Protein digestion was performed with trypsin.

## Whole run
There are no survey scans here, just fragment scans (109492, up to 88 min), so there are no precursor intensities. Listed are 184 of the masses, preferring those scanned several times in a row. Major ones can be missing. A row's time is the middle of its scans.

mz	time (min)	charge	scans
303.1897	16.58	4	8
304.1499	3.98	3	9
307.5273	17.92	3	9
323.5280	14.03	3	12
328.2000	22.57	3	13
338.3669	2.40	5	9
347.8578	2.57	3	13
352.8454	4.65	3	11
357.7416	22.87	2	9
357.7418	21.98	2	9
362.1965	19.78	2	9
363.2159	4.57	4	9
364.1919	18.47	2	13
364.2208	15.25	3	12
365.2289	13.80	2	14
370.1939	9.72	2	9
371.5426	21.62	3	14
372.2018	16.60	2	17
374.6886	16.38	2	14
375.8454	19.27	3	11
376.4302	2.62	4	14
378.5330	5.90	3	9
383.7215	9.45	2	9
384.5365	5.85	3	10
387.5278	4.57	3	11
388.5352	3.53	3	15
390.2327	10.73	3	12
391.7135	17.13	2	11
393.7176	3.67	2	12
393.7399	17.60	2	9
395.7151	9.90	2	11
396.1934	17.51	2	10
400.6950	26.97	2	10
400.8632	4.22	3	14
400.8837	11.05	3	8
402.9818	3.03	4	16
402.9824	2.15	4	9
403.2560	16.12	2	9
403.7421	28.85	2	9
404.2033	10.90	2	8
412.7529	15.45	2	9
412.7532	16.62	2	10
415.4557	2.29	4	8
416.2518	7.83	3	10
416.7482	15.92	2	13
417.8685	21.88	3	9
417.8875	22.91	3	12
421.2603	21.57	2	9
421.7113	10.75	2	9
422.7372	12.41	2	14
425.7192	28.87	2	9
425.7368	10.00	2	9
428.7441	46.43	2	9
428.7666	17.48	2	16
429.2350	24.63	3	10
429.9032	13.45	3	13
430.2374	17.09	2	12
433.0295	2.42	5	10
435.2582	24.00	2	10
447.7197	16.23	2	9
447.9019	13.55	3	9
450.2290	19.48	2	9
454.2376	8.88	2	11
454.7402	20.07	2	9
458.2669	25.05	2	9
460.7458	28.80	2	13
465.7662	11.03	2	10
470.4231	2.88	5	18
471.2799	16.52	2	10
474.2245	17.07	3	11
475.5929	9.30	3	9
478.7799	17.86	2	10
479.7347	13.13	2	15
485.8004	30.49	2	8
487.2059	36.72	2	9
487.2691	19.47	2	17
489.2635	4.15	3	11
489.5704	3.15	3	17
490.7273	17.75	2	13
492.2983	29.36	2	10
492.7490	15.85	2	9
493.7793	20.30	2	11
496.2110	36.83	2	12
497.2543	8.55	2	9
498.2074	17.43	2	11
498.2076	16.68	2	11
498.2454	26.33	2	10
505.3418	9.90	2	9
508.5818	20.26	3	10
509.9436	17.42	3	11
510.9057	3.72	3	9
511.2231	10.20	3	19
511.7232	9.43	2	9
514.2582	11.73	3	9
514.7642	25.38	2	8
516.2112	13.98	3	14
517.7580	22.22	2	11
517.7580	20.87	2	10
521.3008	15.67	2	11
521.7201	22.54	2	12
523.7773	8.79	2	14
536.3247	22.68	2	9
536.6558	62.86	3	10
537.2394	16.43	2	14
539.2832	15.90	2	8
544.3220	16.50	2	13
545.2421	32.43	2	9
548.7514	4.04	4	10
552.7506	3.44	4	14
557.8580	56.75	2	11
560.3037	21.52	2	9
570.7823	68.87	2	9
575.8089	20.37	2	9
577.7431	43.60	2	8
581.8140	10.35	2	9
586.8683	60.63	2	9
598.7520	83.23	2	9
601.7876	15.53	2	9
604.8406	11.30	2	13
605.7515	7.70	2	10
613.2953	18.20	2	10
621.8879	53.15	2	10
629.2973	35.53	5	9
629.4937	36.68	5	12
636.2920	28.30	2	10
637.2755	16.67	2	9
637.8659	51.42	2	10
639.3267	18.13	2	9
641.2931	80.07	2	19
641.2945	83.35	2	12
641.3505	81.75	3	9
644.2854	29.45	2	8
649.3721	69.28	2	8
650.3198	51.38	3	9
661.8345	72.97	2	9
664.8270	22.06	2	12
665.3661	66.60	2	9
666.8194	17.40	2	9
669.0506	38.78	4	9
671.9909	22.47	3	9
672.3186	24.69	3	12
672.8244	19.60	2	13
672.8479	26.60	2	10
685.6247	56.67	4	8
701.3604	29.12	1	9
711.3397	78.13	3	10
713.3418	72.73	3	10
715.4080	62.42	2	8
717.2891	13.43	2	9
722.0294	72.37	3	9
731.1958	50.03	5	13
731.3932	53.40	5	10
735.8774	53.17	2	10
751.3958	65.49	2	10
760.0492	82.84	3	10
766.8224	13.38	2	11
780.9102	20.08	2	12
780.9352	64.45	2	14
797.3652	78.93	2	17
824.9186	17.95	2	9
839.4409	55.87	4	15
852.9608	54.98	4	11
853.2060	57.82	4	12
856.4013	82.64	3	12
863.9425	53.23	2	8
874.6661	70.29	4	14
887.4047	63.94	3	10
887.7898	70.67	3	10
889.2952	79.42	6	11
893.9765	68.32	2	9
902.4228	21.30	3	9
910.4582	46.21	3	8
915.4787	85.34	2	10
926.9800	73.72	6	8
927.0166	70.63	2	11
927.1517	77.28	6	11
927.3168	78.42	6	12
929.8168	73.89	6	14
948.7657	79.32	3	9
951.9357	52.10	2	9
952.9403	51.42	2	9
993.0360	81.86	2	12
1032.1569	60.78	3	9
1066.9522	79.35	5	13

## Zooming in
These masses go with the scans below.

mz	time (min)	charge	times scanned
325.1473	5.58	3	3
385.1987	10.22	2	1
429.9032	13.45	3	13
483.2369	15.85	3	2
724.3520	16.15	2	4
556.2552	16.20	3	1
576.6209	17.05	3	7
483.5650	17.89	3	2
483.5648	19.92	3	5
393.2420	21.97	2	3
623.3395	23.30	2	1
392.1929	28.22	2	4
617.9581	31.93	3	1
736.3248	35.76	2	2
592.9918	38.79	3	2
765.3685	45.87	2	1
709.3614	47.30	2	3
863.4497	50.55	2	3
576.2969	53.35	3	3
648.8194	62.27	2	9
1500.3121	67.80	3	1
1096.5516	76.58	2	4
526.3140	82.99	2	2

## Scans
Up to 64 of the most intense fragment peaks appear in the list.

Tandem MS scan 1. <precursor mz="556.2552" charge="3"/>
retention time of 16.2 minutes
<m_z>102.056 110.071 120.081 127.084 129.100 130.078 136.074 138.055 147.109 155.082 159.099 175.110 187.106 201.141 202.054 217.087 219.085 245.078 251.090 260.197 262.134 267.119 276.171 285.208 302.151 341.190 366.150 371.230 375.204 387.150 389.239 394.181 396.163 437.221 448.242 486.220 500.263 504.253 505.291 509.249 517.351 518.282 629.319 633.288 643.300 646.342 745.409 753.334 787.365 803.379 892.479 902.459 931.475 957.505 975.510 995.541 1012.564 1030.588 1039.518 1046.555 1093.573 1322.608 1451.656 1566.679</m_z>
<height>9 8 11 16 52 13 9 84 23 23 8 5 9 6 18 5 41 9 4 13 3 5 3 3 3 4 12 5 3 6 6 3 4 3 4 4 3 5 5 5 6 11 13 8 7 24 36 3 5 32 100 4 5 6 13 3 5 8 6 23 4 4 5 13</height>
Peptide matches:
* VDEEDFKPSDDELK isolated at M+1 (highly likely)
Assigned peaks:
mz,ion
102.06,E immonium
120.08,F immonium
129.10,y(1)-H2O
187.11,a(2)
260.20,y(2)
371.23,y(3)-H2O
389.24,y(3)
803.38,y(7)
931.48,y(8)
1322.61,y(11)
1451.66,y(12)
1566.68,y(13)

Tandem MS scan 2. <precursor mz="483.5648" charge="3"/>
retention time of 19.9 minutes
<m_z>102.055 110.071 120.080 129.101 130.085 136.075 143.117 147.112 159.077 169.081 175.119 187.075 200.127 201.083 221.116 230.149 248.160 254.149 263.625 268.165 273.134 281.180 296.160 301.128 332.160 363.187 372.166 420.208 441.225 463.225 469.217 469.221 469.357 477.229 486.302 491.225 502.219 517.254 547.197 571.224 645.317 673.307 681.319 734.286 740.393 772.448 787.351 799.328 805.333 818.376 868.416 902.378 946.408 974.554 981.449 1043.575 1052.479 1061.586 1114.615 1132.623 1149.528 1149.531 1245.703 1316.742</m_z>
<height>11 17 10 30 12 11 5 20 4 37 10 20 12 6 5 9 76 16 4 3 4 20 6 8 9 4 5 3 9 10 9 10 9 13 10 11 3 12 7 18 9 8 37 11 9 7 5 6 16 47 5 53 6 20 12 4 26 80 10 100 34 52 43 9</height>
Peptide matches:
* EGIPAYHGFGGN[Deamidated]TK (almost certain)
Assigned peaks:
mz,ion
102.06,a(1)
110.07,H immonium
120.08,F immonium
129.10,y(1)-H2O
130.09,y(1)-NH3
136.08,Y immonium
147.11,y(1)
159.08,a(2)
230.15,y(2)-H2O
248.16,y(2)
268.17,int. GIP
332.16,y(7)-H2O^2+
363.19,y(3)
372.17,int. AYH
420.21,y(4)
469.22,int. PAYH
477.23,y(5)
491.23,y(9)^2+
673.31,int. PAYHGF
681.32,y(7)
818.38,y(8)
981.45,y(9)
1052.48,y(10)
1149.53,y(11)

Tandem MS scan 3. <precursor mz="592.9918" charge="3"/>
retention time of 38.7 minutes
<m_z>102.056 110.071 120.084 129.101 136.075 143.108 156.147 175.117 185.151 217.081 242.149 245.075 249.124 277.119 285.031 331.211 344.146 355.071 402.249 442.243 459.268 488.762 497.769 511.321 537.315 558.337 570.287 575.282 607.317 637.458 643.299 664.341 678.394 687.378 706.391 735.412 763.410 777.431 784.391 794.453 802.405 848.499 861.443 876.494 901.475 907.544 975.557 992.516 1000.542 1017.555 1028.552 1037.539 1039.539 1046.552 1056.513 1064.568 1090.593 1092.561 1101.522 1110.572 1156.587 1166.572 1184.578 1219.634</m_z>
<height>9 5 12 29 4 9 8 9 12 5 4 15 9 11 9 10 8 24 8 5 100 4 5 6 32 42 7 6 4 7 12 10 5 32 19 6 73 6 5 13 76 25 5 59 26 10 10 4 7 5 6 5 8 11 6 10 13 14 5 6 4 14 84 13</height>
Peptide matches:
* VLGHEGIGIVDEVGAGVR (almost certain)
Assigned peaks:
mz,ion
102.06,E immonium
110.07,H immonium
175.12,y(1)
217.08,int. DE-CO
245.08,int. DE
331.21,y(3)
344.15,int. VDE
402.25,y(4)
442.24,y(5)-NH3
459.27,y(5)
558.34,y(6)
678.39,a(7)
687.38,y(7)
706.39,b(7)
735.41,a(8)
763.41,b(8)
784.39,y(8)-H2O
802.41,y(8)
848.50,a(9)
876.49,b(9)
901.48,y(9)
975.56,b(10)
1090.59,b(11)
1219.63,b(12)

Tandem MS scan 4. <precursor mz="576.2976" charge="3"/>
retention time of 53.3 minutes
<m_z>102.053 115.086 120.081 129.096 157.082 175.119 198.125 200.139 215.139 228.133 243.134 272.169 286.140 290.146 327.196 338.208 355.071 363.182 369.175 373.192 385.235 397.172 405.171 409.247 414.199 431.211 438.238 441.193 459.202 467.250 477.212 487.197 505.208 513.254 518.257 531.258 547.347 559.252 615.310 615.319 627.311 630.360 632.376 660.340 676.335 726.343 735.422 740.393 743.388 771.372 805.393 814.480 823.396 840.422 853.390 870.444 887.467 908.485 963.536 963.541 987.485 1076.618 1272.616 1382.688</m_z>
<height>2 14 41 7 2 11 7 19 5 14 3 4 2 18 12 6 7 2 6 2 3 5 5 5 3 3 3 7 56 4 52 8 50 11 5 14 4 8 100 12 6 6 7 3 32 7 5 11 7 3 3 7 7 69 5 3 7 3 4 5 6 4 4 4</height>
Peptide matches:
* NLVQN[Deamidated]GLFPQPLDDR (almost certain)
Assigned peaks:
mz,ion
120.08,F immonium
175.12,y(1)
200.14,a(2)
228.13,b(2)
286.14,int. N[Deamidated]GL
290.15,y(2)
327.20,b(3)
363.18,y(6)-H2O^2+
405.17,y(3)
414.20,int. QN[Deamidated]GL
438.24,b(4)-NH3
518.26,y(4)
615.31,y(5)
627.31,b(6)
726.34,y(6)-NH3
740.39,b(7)
823.40,y(7)-NH3
840.42,y(7)
870.44,b(8)-NH3
887.47,b(8)
987.49,y(8)
1272.62,y(11)
1382.69,y(12)-H2O

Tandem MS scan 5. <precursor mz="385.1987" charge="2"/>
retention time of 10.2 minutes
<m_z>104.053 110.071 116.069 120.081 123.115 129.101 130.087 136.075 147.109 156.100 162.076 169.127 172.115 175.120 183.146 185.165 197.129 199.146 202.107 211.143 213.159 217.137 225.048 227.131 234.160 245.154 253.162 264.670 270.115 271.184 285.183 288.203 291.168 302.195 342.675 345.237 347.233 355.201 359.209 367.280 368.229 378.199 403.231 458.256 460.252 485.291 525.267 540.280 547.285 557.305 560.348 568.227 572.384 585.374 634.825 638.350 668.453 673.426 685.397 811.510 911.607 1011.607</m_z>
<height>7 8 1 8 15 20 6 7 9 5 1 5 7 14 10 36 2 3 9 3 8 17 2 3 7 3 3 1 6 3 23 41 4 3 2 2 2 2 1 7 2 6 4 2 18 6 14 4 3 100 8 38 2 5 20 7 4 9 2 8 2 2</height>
Peptide matches:
* MIFSGSK (highly likely)
Assigned peaks:
mz,ion
104.05,M immonium
120.08,F immonium
129.10,y(1)-H2O
130.09,y(1)-NH3
217.14,a(2)
291.17,y(3)
378.20,y(4)
525.27,y(5)
638.35,y(6)

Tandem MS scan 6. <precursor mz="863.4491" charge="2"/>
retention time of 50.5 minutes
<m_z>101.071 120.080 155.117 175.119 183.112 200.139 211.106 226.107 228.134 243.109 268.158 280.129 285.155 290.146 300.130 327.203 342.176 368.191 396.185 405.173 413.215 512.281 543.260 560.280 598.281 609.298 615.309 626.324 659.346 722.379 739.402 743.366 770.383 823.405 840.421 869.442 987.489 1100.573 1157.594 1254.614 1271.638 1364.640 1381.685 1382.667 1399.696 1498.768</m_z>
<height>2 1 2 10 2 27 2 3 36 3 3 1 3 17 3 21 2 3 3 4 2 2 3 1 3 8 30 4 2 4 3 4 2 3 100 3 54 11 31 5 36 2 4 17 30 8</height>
Compared with scan 4, the neutral mass is about 0.99 Da lighter. The peaks in common include that scan's b(2), b(3), y(1), y(2), y(3), y(5), y(7) and y(8). Shifted by that mass: that scan's b(6) to 626.32, b(7) to 739.40, y(11) to 1271.64.
Peptide matches:
* NLVQNGLFPQPLDDR (almost certain)
Assigned peaks:
mz,ion
101.07,Q immonium
120.08,F immonium
175.12,y(1)
200.14,a(2)
211.11,b(2)-NH3
228.13,b(2)
243.11,int. QN
285.16,int. NGL
290.15,y(2)
300.13,int. QNG
327.20,b(3)
342.18,int. VQN
405.17,y(3)
413.22,int. QNGL
598.28,y(5)-NH3
609.30,b(6)-NH3
615.31,y(5)
626.32,b(6)
722.38,b(7)-NH3
739.40,b(7)
743.37,y(6)
840.42,y(7)
987.49,y(8)
1100.57,y(9)
1157.59,y(10)
1254.61,y(11)-NH3
1271.64,y(11)
1381.69,y(12)-H2O
1382.67,y(12)-NH3
1399.70,y(12)
1498.77,y(13)

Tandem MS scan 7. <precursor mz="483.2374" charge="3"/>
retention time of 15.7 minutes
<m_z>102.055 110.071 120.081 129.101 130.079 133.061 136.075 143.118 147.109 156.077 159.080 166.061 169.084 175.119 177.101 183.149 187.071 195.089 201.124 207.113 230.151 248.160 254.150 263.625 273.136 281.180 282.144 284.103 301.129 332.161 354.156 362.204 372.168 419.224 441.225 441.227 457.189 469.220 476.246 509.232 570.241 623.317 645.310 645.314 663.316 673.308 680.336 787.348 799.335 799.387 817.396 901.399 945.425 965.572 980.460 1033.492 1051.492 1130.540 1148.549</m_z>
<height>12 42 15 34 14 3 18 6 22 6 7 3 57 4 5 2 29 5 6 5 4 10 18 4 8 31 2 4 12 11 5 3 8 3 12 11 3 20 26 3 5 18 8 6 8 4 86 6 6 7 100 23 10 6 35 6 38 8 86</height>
Relative to scan 2, this peptide measures about 0.98 Da lighter. Recurring here: scan 2's y(2). Moved by the same mass: that scan's y(3) to 362.20, y(4) to 419.22, y(5) to 476.25, y(7) to 680.34, y(8) to 817.40.
Peptide matches:
* EGIPAYHGFGGNTK (almost certain)
Assigned peaks:
mz,ion
102.06,a(1)
110.07,H immonium
120.08,F immonium
129.10,y(1)-H2O
136.08,Y immonium
187.07,b(2)
195.09,int. HG
230.15,y(2)-H2O
248.16,y(2)
273.14,int. YH-CO
282.14,b(3)-H2O
301.13,int. YH
332.16,y(7)-NH3^2+
362.20,y(3)
372.17,int. AYH
419.22,y(4)
469.22,int. PAYH
476.25,y(5)
623.32,y(6)
663.32,y(7)-NH3
673.31,int. PAYHGF
680.34,y(7)
799.39,y(8)-H2O
817.40,y(8)
980.46,y(9)
1033.49,y(10)-H2O
1051.49,y(10)
1130.54,y(11)-H2O
1148.55,y(11)

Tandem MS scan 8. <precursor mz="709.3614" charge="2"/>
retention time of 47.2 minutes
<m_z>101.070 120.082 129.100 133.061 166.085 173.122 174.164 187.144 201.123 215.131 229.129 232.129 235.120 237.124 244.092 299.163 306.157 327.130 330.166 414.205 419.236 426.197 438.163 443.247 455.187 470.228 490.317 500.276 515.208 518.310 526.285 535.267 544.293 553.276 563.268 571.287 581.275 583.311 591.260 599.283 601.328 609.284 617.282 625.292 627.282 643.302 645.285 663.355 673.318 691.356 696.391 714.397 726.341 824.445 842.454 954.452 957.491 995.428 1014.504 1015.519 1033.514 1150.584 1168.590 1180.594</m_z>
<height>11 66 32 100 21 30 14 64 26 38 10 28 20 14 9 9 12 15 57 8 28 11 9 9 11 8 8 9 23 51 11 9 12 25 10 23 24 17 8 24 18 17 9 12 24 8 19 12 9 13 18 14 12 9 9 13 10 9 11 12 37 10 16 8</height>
Peptide matches:
* TLDLTGLQDGATVN (almost certain)
Assigned peaks:
mz,ion
101.07,Q immonium
133.06,y(1)
187.14,a(2)
232.13,y(2)
244.09,int. DGA
330.17,b(3)
443.25,b(4)
526.29,b(5)-H2O
544.29,b(5)
583.31,b(6)-H2O
601.33,b(6)
696.39,b(7)-H2O
714.40,b(7)
824.45,b(8)-H2O
842.45,b(8)
957.49,b(9)
1014.50,b(10)
1168.59,b(12)-H2O

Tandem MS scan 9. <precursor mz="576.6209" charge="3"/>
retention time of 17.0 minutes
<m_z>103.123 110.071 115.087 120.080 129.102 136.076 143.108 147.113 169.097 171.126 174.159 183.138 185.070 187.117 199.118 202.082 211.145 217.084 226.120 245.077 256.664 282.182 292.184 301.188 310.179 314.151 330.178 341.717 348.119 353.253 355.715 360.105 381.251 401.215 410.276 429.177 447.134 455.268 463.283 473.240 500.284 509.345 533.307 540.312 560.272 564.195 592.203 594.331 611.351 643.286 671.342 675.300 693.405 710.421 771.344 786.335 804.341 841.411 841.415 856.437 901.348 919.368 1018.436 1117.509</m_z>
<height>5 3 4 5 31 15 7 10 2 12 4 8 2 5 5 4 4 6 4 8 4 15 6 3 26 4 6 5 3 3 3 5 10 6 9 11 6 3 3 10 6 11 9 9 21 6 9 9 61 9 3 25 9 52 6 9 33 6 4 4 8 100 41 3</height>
Peptide matches:
* SNKPIAVVDEDSYYK (almost certain)
Assigned peaks:
mz,ion
129.10,y(1)-H2O
136.08,Y immonium
147.11,y(1)
202.08,b(2)
211.15,int. PI
217.08,int. DE-CO
245.08,int. DE
282.18,int. PIA
310.18,y(2)
330.18,b(3)
355.72,b(7)^2+
360.11,int. DED
381.25,int. PIAV
410.28,int. KPIA
447.13,int. DEDS
473.24,y(3)
540.31,b(5)
560.27,y(4)
594.33,b(6)-NH3
611.35,b(6)
675.30,y(5)
710.42,b(7)
786.34,y(6)-H2O
804.34,y(6)
919.37,y(7)
1018.44,y(8)
1117.51,y(9)

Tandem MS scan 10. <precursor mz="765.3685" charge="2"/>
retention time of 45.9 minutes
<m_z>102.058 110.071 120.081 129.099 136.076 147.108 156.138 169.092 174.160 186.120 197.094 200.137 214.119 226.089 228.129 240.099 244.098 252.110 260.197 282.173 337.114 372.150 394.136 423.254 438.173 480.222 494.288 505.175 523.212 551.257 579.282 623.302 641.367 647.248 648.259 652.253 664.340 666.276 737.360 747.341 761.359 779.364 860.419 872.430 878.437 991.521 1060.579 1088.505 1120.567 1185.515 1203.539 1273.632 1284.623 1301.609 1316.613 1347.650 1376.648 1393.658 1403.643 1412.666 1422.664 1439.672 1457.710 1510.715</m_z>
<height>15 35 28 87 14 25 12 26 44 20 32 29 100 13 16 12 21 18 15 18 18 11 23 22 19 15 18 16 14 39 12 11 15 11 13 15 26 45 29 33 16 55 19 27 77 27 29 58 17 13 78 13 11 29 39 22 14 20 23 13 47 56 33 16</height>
Peptide matches:
* VNLDTDCQFAYLK (almost certain)
Assigned peaks:
mz,ion
120.08,F immonium
136.08,Y immonium
197.09,b(2)-NH3
214.12,b(2)
260.20,y(2)
423.25,y(3)
494.29,y(4)
641.37,y(5)
872.43,y(7)
1088.51,y(9)
1185.52,y(10)-H2O
1203.54,y(10)
1316.61,y(11)
1412.67,y(12)-H2O

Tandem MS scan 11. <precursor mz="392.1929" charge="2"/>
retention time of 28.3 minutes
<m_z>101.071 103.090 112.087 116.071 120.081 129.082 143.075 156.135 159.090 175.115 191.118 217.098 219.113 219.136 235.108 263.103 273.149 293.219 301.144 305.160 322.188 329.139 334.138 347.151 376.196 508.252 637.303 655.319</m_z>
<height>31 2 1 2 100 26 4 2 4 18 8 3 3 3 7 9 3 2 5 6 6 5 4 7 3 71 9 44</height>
Peptide matches:
* GAFDAFR (more likely than not)
Assigned peaks:
mz,ion
101.07,a(2)
112.09,R-NH3 immonium
120.08,F immonium
175.12,y(1)
191.12,int. AF-CO
219.11,int. AF
235.11,int. FD-CO
263.10,int. FD
305.16,y(2)-NH3
322.19,y(2)
334.14,int. AFD
376.20,y(3)-NH3
508.25,y(4)
637.30,y(5)-H2O
655.32,y(5)

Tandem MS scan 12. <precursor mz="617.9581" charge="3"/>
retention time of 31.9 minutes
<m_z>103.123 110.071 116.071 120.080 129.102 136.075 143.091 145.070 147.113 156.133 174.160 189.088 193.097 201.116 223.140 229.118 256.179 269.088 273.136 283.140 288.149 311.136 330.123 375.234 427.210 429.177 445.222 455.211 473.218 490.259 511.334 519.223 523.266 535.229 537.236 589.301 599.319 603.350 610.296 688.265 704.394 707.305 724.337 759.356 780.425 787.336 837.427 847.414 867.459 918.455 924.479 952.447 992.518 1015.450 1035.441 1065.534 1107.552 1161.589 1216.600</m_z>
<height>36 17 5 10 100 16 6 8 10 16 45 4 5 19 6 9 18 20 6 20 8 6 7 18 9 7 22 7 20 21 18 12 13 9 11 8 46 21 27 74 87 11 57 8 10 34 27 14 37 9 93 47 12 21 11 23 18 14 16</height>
Peptide matches:
* HYSDNAVLDINSSNFR (highly likely)
Assigned peaks:
mz,ion
110.07,H immonium
120.08,F immonium
136.08,Y immonium
273.14,a(2)
523.27,y(4)
610.30,y(5)
688.27,b(6)
707.31,y(6)-NH3
724.34,y(6)
787.34,b(7)
837.43,y(7)
952.45,y(8)
1015.45,b(9)
1065.53,y(9)

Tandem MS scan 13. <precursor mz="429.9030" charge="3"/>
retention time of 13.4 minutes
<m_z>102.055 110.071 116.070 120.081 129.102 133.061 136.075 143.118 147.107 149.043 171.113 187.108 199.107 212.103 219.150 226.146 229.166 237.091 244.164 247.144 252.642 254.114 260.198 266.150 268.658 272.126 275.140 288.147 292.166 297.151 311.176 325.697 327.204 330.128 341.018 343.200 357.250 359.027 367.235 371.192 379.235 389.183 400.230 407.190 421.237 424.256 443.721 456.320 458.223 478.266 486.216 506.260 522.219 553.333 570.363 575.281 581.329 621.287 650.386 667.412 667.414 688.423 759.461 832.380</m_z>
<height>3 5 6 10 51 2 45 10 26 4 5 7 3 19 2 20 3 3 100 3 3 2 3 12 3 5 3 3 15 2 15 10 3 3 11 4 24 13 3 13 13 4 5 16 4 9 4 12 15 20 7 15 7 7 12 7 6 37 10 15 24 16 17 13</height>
Peptide matches:
* YKDVDPNVLPK (almost certain)
Assigned peaks:
mz,ion
129.10,y(1)-H2O
136.08,Y immonium
212.10,int. PN
244.16,y(2)
275.14,b(2)-NH3
292.17,b(2)
325.70,y(6)-NH3^2+
327.20,int. NVL
330.13,int. DVD
343.20,int. KDV
357.25,y(3)
389.18,b(3)-H2O
407.19,b(3)
424.26,int. PNVL
456.32,y(4)
458.22,int. KDVD
478.27,a(4)
506.26,b(4)
553.33,y(5)-NH3
570.36,y(5)
621.29,b(5)
650.39,y(6)-NH3
667.41,y(6)
832.38,b(7)

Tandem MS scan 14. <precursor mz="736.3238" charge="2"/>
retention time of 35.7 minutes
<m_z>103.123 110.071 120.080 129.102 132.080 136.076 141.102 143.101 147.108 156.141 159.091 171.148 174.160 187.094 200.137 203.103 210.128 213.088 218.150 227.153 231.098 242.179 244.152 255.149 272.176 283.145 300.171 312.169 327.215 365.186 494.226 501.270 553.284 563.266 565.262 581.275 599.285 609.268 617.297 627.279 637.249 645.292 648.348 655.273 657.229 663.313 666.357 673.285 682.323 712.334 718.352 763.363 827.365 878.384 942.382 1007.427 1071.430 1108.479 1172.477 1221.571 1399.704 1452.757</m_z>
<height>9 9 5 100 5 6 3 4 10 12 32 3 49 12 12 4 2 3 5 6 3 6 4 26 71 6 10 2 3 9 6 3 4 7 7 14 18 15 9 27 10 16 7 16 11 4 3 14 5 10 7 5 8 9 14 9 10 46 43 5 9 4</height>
Peptide matches:
* WITEDDFAEM[Oxidation]AK (almost certain)
Assigned peaks:
mz,ion
120.08,F immonium
129.10,y(1)-H2O
159.09,W immonium
218.15,y(2)
272.18,a(2)
300.17,b(2)
365.19,y(3)
494.23,y(4)
501.27,y(5)-CH4SO
565.26,y(5)
617.30,a(5)
627.28,b(5)-H2O
645.29,b(5)
712.33,y(6)
763.36,y(7)-CH4SO
827.37,y(7)
878.38,y(8)-CH4SO
942.38,y(8)
1007.43,y(9)-CH4SO
1071.43,y(9)
1108.48,y(10)-CH4SO
1172.48,y(10)
1221.57,y(11)-CH4SO

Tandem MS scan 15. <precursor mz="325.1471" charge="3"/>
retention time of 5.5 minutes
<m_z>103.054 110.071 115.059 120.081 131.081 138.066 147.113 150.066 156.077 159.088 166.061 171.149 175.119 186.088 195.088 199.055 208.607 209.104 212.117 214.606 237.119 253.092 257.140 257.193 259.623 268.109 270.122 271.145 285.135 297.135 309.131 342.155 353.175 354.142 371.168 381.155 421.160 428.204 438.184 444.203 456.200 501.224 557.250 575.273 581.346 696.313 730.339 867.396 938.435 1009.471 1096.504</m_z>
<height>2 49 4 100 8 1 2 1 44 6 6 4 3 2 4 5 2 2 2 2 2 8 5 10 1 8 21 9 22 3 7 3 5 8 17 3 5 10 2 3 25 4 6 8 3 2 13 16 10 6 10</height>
Peptide matches:
* FHGGGFTNH (almost certain)
Assigned peaks:
mz,ion
110.07,H immonium
120.08,F immonium
138.07,y(1)-H2O
156.08,y(1)
186.09,y(3)^2+
195.09,int. HG
253.09,y(2)-NH3
257.14,a(2)
259.62,y(4)^2+
270.12,y(2)
285.14,b(2)
309.13,int. HGGG
342.16,b(3)
354.14,y(3)-NH3
371.17,y(3)
428.20,a(5)
438.18,b(5)-H2O
456.20,b(5)
557.25,y(5)-H2O

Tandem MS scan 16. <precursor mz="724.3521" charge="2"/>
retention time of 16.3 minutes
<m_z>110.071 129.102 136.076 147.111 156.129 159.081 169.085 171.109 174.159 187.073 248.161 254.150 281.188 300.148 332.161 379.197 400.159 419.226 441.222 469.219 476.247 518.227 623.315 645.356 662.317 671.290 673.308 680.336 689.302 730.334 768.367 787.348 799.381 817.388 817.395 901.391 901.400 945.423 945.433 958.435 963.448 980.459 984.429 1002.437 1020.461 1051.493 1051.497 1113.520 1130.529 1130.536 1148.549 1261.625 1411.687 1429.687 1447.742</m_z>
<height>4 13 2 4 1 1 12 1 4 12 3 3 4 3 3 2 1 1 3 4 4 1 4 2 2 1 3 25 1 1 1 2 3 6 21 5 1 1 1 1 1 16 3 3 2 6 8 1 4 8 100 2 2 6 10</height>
The same neutral mass as scan 7, in a different charge state. Recurring here: that scan's y(4), y(5), y(6), y(7), y(8), y(9), y(10) and y(11).
Peptide matches:
* EGIPAYHGFGGNTK (almost certain)
Assigned peaks:
mz,ion
110.07,H immonium
129.10,y(1)-H2O
136.08,Y immonium
147.11,y(1)
187.07,b(2)
248.16,y(2)
332.16,y(7)-NH3^2+
379.20,b(4)-H2O
419.23,y(4)
469.22,int. PAYH
476.25,y(5)
623.32,y(6)
673.31,int. PAYHGF
680.34,y(7)
768.37,b(7)
799.38,y(8)-H2O
817.40,y(8)
980.46,y(9)
1051.50,y(10)
1130.54,y(11)-H2O
1148.55,y(11)
1261.63,y(12)

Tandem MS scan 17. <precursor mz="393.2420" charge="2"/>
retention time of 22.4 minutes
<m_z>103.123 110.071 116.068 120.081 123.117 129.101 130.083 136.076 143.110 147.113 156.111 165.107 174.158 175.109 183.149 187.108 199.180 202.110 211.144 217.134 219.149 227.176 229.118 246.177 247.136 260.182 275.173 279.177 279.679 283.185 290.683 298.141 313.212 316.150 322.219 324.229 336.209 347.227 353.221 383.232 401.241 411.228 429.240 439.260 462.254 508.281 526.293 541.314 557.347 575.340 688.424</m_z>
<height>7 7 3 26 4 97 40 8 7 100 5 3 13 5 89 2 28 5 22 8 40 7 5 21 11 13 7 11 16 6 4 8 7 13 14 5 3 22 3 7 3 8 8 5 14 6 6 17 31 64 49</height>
Peptide matches:
* PILDSIK (highly likely)
Assigned peaks:
mz,ion
129.10,y(1)-H2O
147.11,y(1)
183.15,a(2)
199.18,int. IL-CO
211.14,b(2)
227.18,int. IL
229.12,int. LD
298.14,int. LDS-H2O
316.15,int. LDS
324.23,b(3)
347.23,y(3)
439.26,b(4)
462.25,y(4)
508.28,b(5)-H2O
526.29,b(5)
575.34,y(5)
688.42,y(6)

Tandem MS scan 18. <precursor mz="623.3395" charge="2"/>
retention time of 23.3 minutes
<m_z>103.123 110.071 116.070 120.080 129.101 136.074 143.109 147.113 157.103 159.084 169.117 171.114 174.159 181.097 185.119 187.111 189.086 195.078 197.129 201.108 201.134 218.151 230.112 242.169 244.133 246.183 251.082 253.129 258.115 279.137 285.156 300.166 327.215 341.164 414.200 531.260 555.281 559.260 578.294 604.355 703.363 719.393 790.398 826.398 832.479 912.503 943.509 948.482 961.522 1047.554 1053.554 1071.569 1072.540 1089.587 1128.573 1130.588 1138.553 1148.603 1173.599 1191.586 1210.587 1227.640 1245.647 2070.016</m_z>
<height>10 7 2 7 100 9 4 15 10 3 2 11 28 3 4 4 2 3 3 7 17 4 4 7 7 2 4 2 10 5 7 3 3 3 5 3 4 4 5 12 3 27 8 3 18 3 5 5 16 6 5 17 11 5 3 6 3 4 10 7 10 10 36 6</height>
Peptide matches:
* GVQEIDGSLTVK (almost certain)
Assigned peaks:
mz,ion
129.10,a(2)
147.11,y(1)
246.18,y(2)
285.16,b(3)
414.20,b(4)
719.39,y(7)
832.48,y(8)
943.51,y(9)-H2O
961.52,y(9)
1071.57,y(10)-H2O
1072.54,y(10)-NH3
1089.59,y(10)

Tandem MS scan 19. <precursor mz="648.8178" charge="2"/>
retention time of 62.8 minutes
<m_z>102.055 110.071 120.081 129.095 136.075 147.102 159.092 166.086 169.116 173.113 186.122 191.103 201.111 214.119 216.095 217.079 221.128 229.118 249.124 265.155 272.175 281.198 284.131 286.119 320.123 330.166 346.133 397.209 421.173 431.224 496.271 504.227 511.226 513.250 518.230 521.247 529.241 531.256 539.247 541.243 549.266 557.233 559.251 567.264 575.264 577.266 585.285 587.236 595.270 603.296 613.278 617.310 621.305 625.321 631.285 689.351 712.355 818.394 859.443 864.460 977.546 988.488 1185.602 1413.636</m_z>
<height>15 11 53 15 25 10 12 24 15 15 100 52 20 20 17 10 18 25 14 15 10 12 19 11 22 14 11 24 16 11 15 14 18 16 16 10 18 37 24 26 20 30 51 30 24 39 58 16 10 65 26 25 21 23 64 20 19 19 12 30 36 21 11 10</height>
Peptide matches: unassigned

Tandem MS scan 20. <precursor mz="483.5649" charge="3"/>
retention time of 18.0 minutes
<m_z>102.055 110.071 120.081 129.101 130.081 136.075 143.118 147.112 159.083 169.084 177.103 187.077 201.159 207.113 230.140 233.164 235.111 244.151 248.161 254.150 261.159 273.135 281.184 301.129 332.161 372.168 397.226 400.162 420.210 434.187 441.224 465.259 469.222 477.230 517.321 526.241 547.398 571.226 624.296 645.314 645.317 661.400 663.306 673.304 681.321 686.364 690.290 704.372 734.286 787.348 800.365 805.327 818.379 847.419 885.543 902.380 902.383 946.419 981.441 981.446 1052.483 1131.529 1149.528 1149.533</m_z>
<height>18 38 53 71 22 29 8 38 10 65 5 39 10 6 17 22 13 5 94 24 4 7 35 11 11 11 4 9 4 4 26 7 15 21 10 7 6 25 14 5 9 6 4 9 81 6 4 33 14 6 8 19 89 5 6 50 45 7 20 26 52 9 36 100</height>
Same precursor as scan 2, but 2 min earlier. The peaks in common include scan 2's y(2), y(4), y(5), y(7), y(8), y(9), y(10) and y(11).
Peptide matches:
* EGIPAYHGFGGN[Deamidated]TK (almost certain)
Assigned peaks:
mz,ion
102.06,a(1)
110.07,H immonium
120.08,F immonium
129.10,y(1)-H2O
136.08,Y immonium
147.11,y(1)
248.16,y(2)
273.14,int. YH-CO
301.13,int. YH
332.16,y(7)-H2O^2+
372.17,int. AYH
420.21,y(4)
469.22,int. PAYH
477.23,y(5)
526.24,int. PAYHG
624.30,y(6)
663.31,y(7)-H2O
681.32,y(7)
800.37,y(8)-H2O
818.38,y(8)
981.44,y(9)
1052.48,y(10)
1131.53,y(11)-H2O
1149.53,y(11)

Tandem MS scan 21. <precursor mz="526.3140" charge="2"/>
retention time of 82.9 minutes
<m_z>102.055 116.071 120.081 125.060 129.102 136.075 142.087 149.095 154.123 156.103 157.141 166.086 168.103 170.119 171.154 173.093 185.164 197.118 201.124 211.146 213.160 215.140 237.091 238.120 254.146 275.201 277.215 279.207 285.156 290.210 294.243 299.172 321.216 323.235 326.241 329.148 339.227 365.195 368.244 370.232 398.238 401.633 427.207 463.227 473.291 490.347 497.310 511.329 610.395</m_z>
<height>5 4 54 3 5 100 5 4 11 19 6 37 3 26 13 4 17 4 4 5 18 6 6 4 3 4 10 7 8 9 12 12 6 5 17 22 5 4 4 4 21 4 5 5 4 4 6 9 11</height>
Peptide matches:
* LVLVNAIYF (almost certain)
Assigned peaks:
mz,ion
120.08,F immonium
136.08,Y immonium
166.09,y(1)
185.16,a(2)
213.16,b(2)
285.16,int. VNA
299.17,int. NAI
326.24,b(3)
329.15,y(2)
398.24,int. LVNA
610.40,b(6)

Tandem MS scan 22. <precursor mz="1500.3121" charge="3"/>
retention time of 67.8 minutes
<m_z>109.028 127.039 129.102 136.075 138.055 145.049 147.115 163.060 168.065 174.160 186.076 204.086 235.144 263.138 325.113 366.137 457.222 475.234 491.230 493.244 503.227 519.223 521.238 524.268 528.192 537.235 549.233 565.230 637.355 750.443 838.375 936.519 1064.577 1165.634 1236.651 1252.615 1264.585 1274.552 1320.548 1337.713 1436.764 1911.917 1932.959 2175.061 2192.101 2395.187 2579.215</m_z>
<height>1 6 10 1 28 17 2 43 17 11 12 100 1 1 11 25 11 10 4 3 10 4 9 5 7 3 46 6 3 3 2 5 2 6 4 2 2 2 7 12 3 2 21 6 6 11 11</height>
Peptide matches:
* YVYNDTVTATQWLIDYVK, glycosylated (about 2305 Da of glycan, composition uncertain), taking the precursor as the M+2 isotope peak (highly likely)
Assigned peaks:
mz,ion
129.10,y(1)-H2O
136.08,Y immonium
138.06,HexNAc fragment
147.12,y(1)
168.07,HexNAc-2H2O
186.08,HexNAc-H2O
204.09,HexNAc
235.14,a(2)
263.14,b(2)
366.14,HexHexNAc
524.27,y(4)
528.19,Hex2HexNAc
637.36,y(5)
750.44,y(6)
838.38,b(7)-NH3
936.52,y(7)
1064.58,y(8)
1165.63,y(9)
1236.65,y(10)
1337.71,y(11)
1436.76,y(12)
1911.92,y(16)-H2O
2192.10,Y0
2395.19,Y1

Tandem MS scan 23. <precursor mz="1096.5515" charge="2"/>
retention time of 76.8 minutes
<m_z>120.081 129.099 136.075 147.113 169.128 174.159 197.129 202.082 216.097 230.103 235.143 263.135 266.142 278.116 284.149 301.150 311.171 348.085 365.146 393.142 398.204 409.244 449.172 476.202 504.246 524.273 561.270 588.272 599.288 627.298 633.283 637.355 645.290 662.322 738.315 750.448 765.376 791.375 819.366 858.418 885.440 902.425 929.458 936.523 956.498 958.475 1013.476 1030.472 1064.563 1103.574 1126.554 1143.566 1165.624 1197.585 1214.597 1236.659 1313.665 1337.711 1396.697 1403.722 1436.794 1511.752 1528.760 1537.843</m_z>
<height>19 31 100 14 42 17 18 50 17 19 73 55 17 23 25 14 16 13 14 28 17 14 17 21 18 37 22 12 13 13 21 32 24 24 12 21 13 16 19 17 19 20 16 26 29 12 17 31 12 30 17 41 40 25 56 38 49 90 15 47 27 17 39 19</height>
Peptide matches:
* YVYNDTVTATQWLIDYVK (almost certain)
Assigned peaks:
mz,ion
136.08,Y immonium
147.11,y(1)
235.14,a(2)
263.14,b(2)
301.15,int. ATQ
393.14,int. YND
398.20,a(3)
409.24,y(3)
524.27,y(4)
637.36,y(5)
738.32,b(6)-H2O
750.45,y(6)
936.52,y(7)
1064.56,y(8)
1165.62,y(9)
1236.66,y(10)
1337.71,y(11)
1436.79,y(12)
1537.84,y(13)

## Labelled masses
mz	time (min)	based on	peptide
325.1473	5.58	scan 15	FHGGGFTNH
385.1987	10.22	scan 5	MIFSGSK
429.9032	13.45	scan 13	YKDVDPNVLPK
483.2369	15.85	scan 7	EGIPAYHGFGGNTK
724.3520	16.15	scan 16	EGIPAYHGFGGNTK
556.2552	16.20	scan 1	VDEEDFKPSDDELK isolated at M+1
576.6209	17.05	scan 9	SNKPIAVVDEDSYYK
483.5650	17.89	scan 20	EGIPAYHGFGGN[Deamidated]TK
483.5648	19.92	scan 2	EGIPAYHGFGGN[Deamidated]TK
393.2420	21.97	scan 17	PILDSIK
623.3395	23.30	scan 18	GVQEIDGSLTVK
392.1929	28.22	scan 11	GAFDAFR (uncertain)
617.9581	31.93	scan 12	HYSDNAVLDINSSNFR
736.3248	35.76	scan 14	WITEDDFAEM[Oxidation]AK
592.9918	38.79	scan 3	VLGHEGIGIVDEVGAGVR
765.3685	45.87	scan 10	VNLDTDCQFAYLK
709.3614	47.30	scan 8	TLDLTGLQDGATVN
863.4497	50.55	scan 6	NLVQNGLFPQPLDDR
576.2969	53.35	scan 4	NLVQN[Deamidated]GLFPQPLDDR
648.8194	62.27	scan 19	unknown
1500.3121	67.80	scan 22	YVYNDTVTATQWLIDYVK, glycosylated (about 2305 Da of glycan, composition uncertain), taking the precursor as the M+2 isotope peak
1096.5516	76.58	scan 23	YVYNDTVTATQWLIDYVK
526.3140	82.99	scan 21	LVLVNAIYF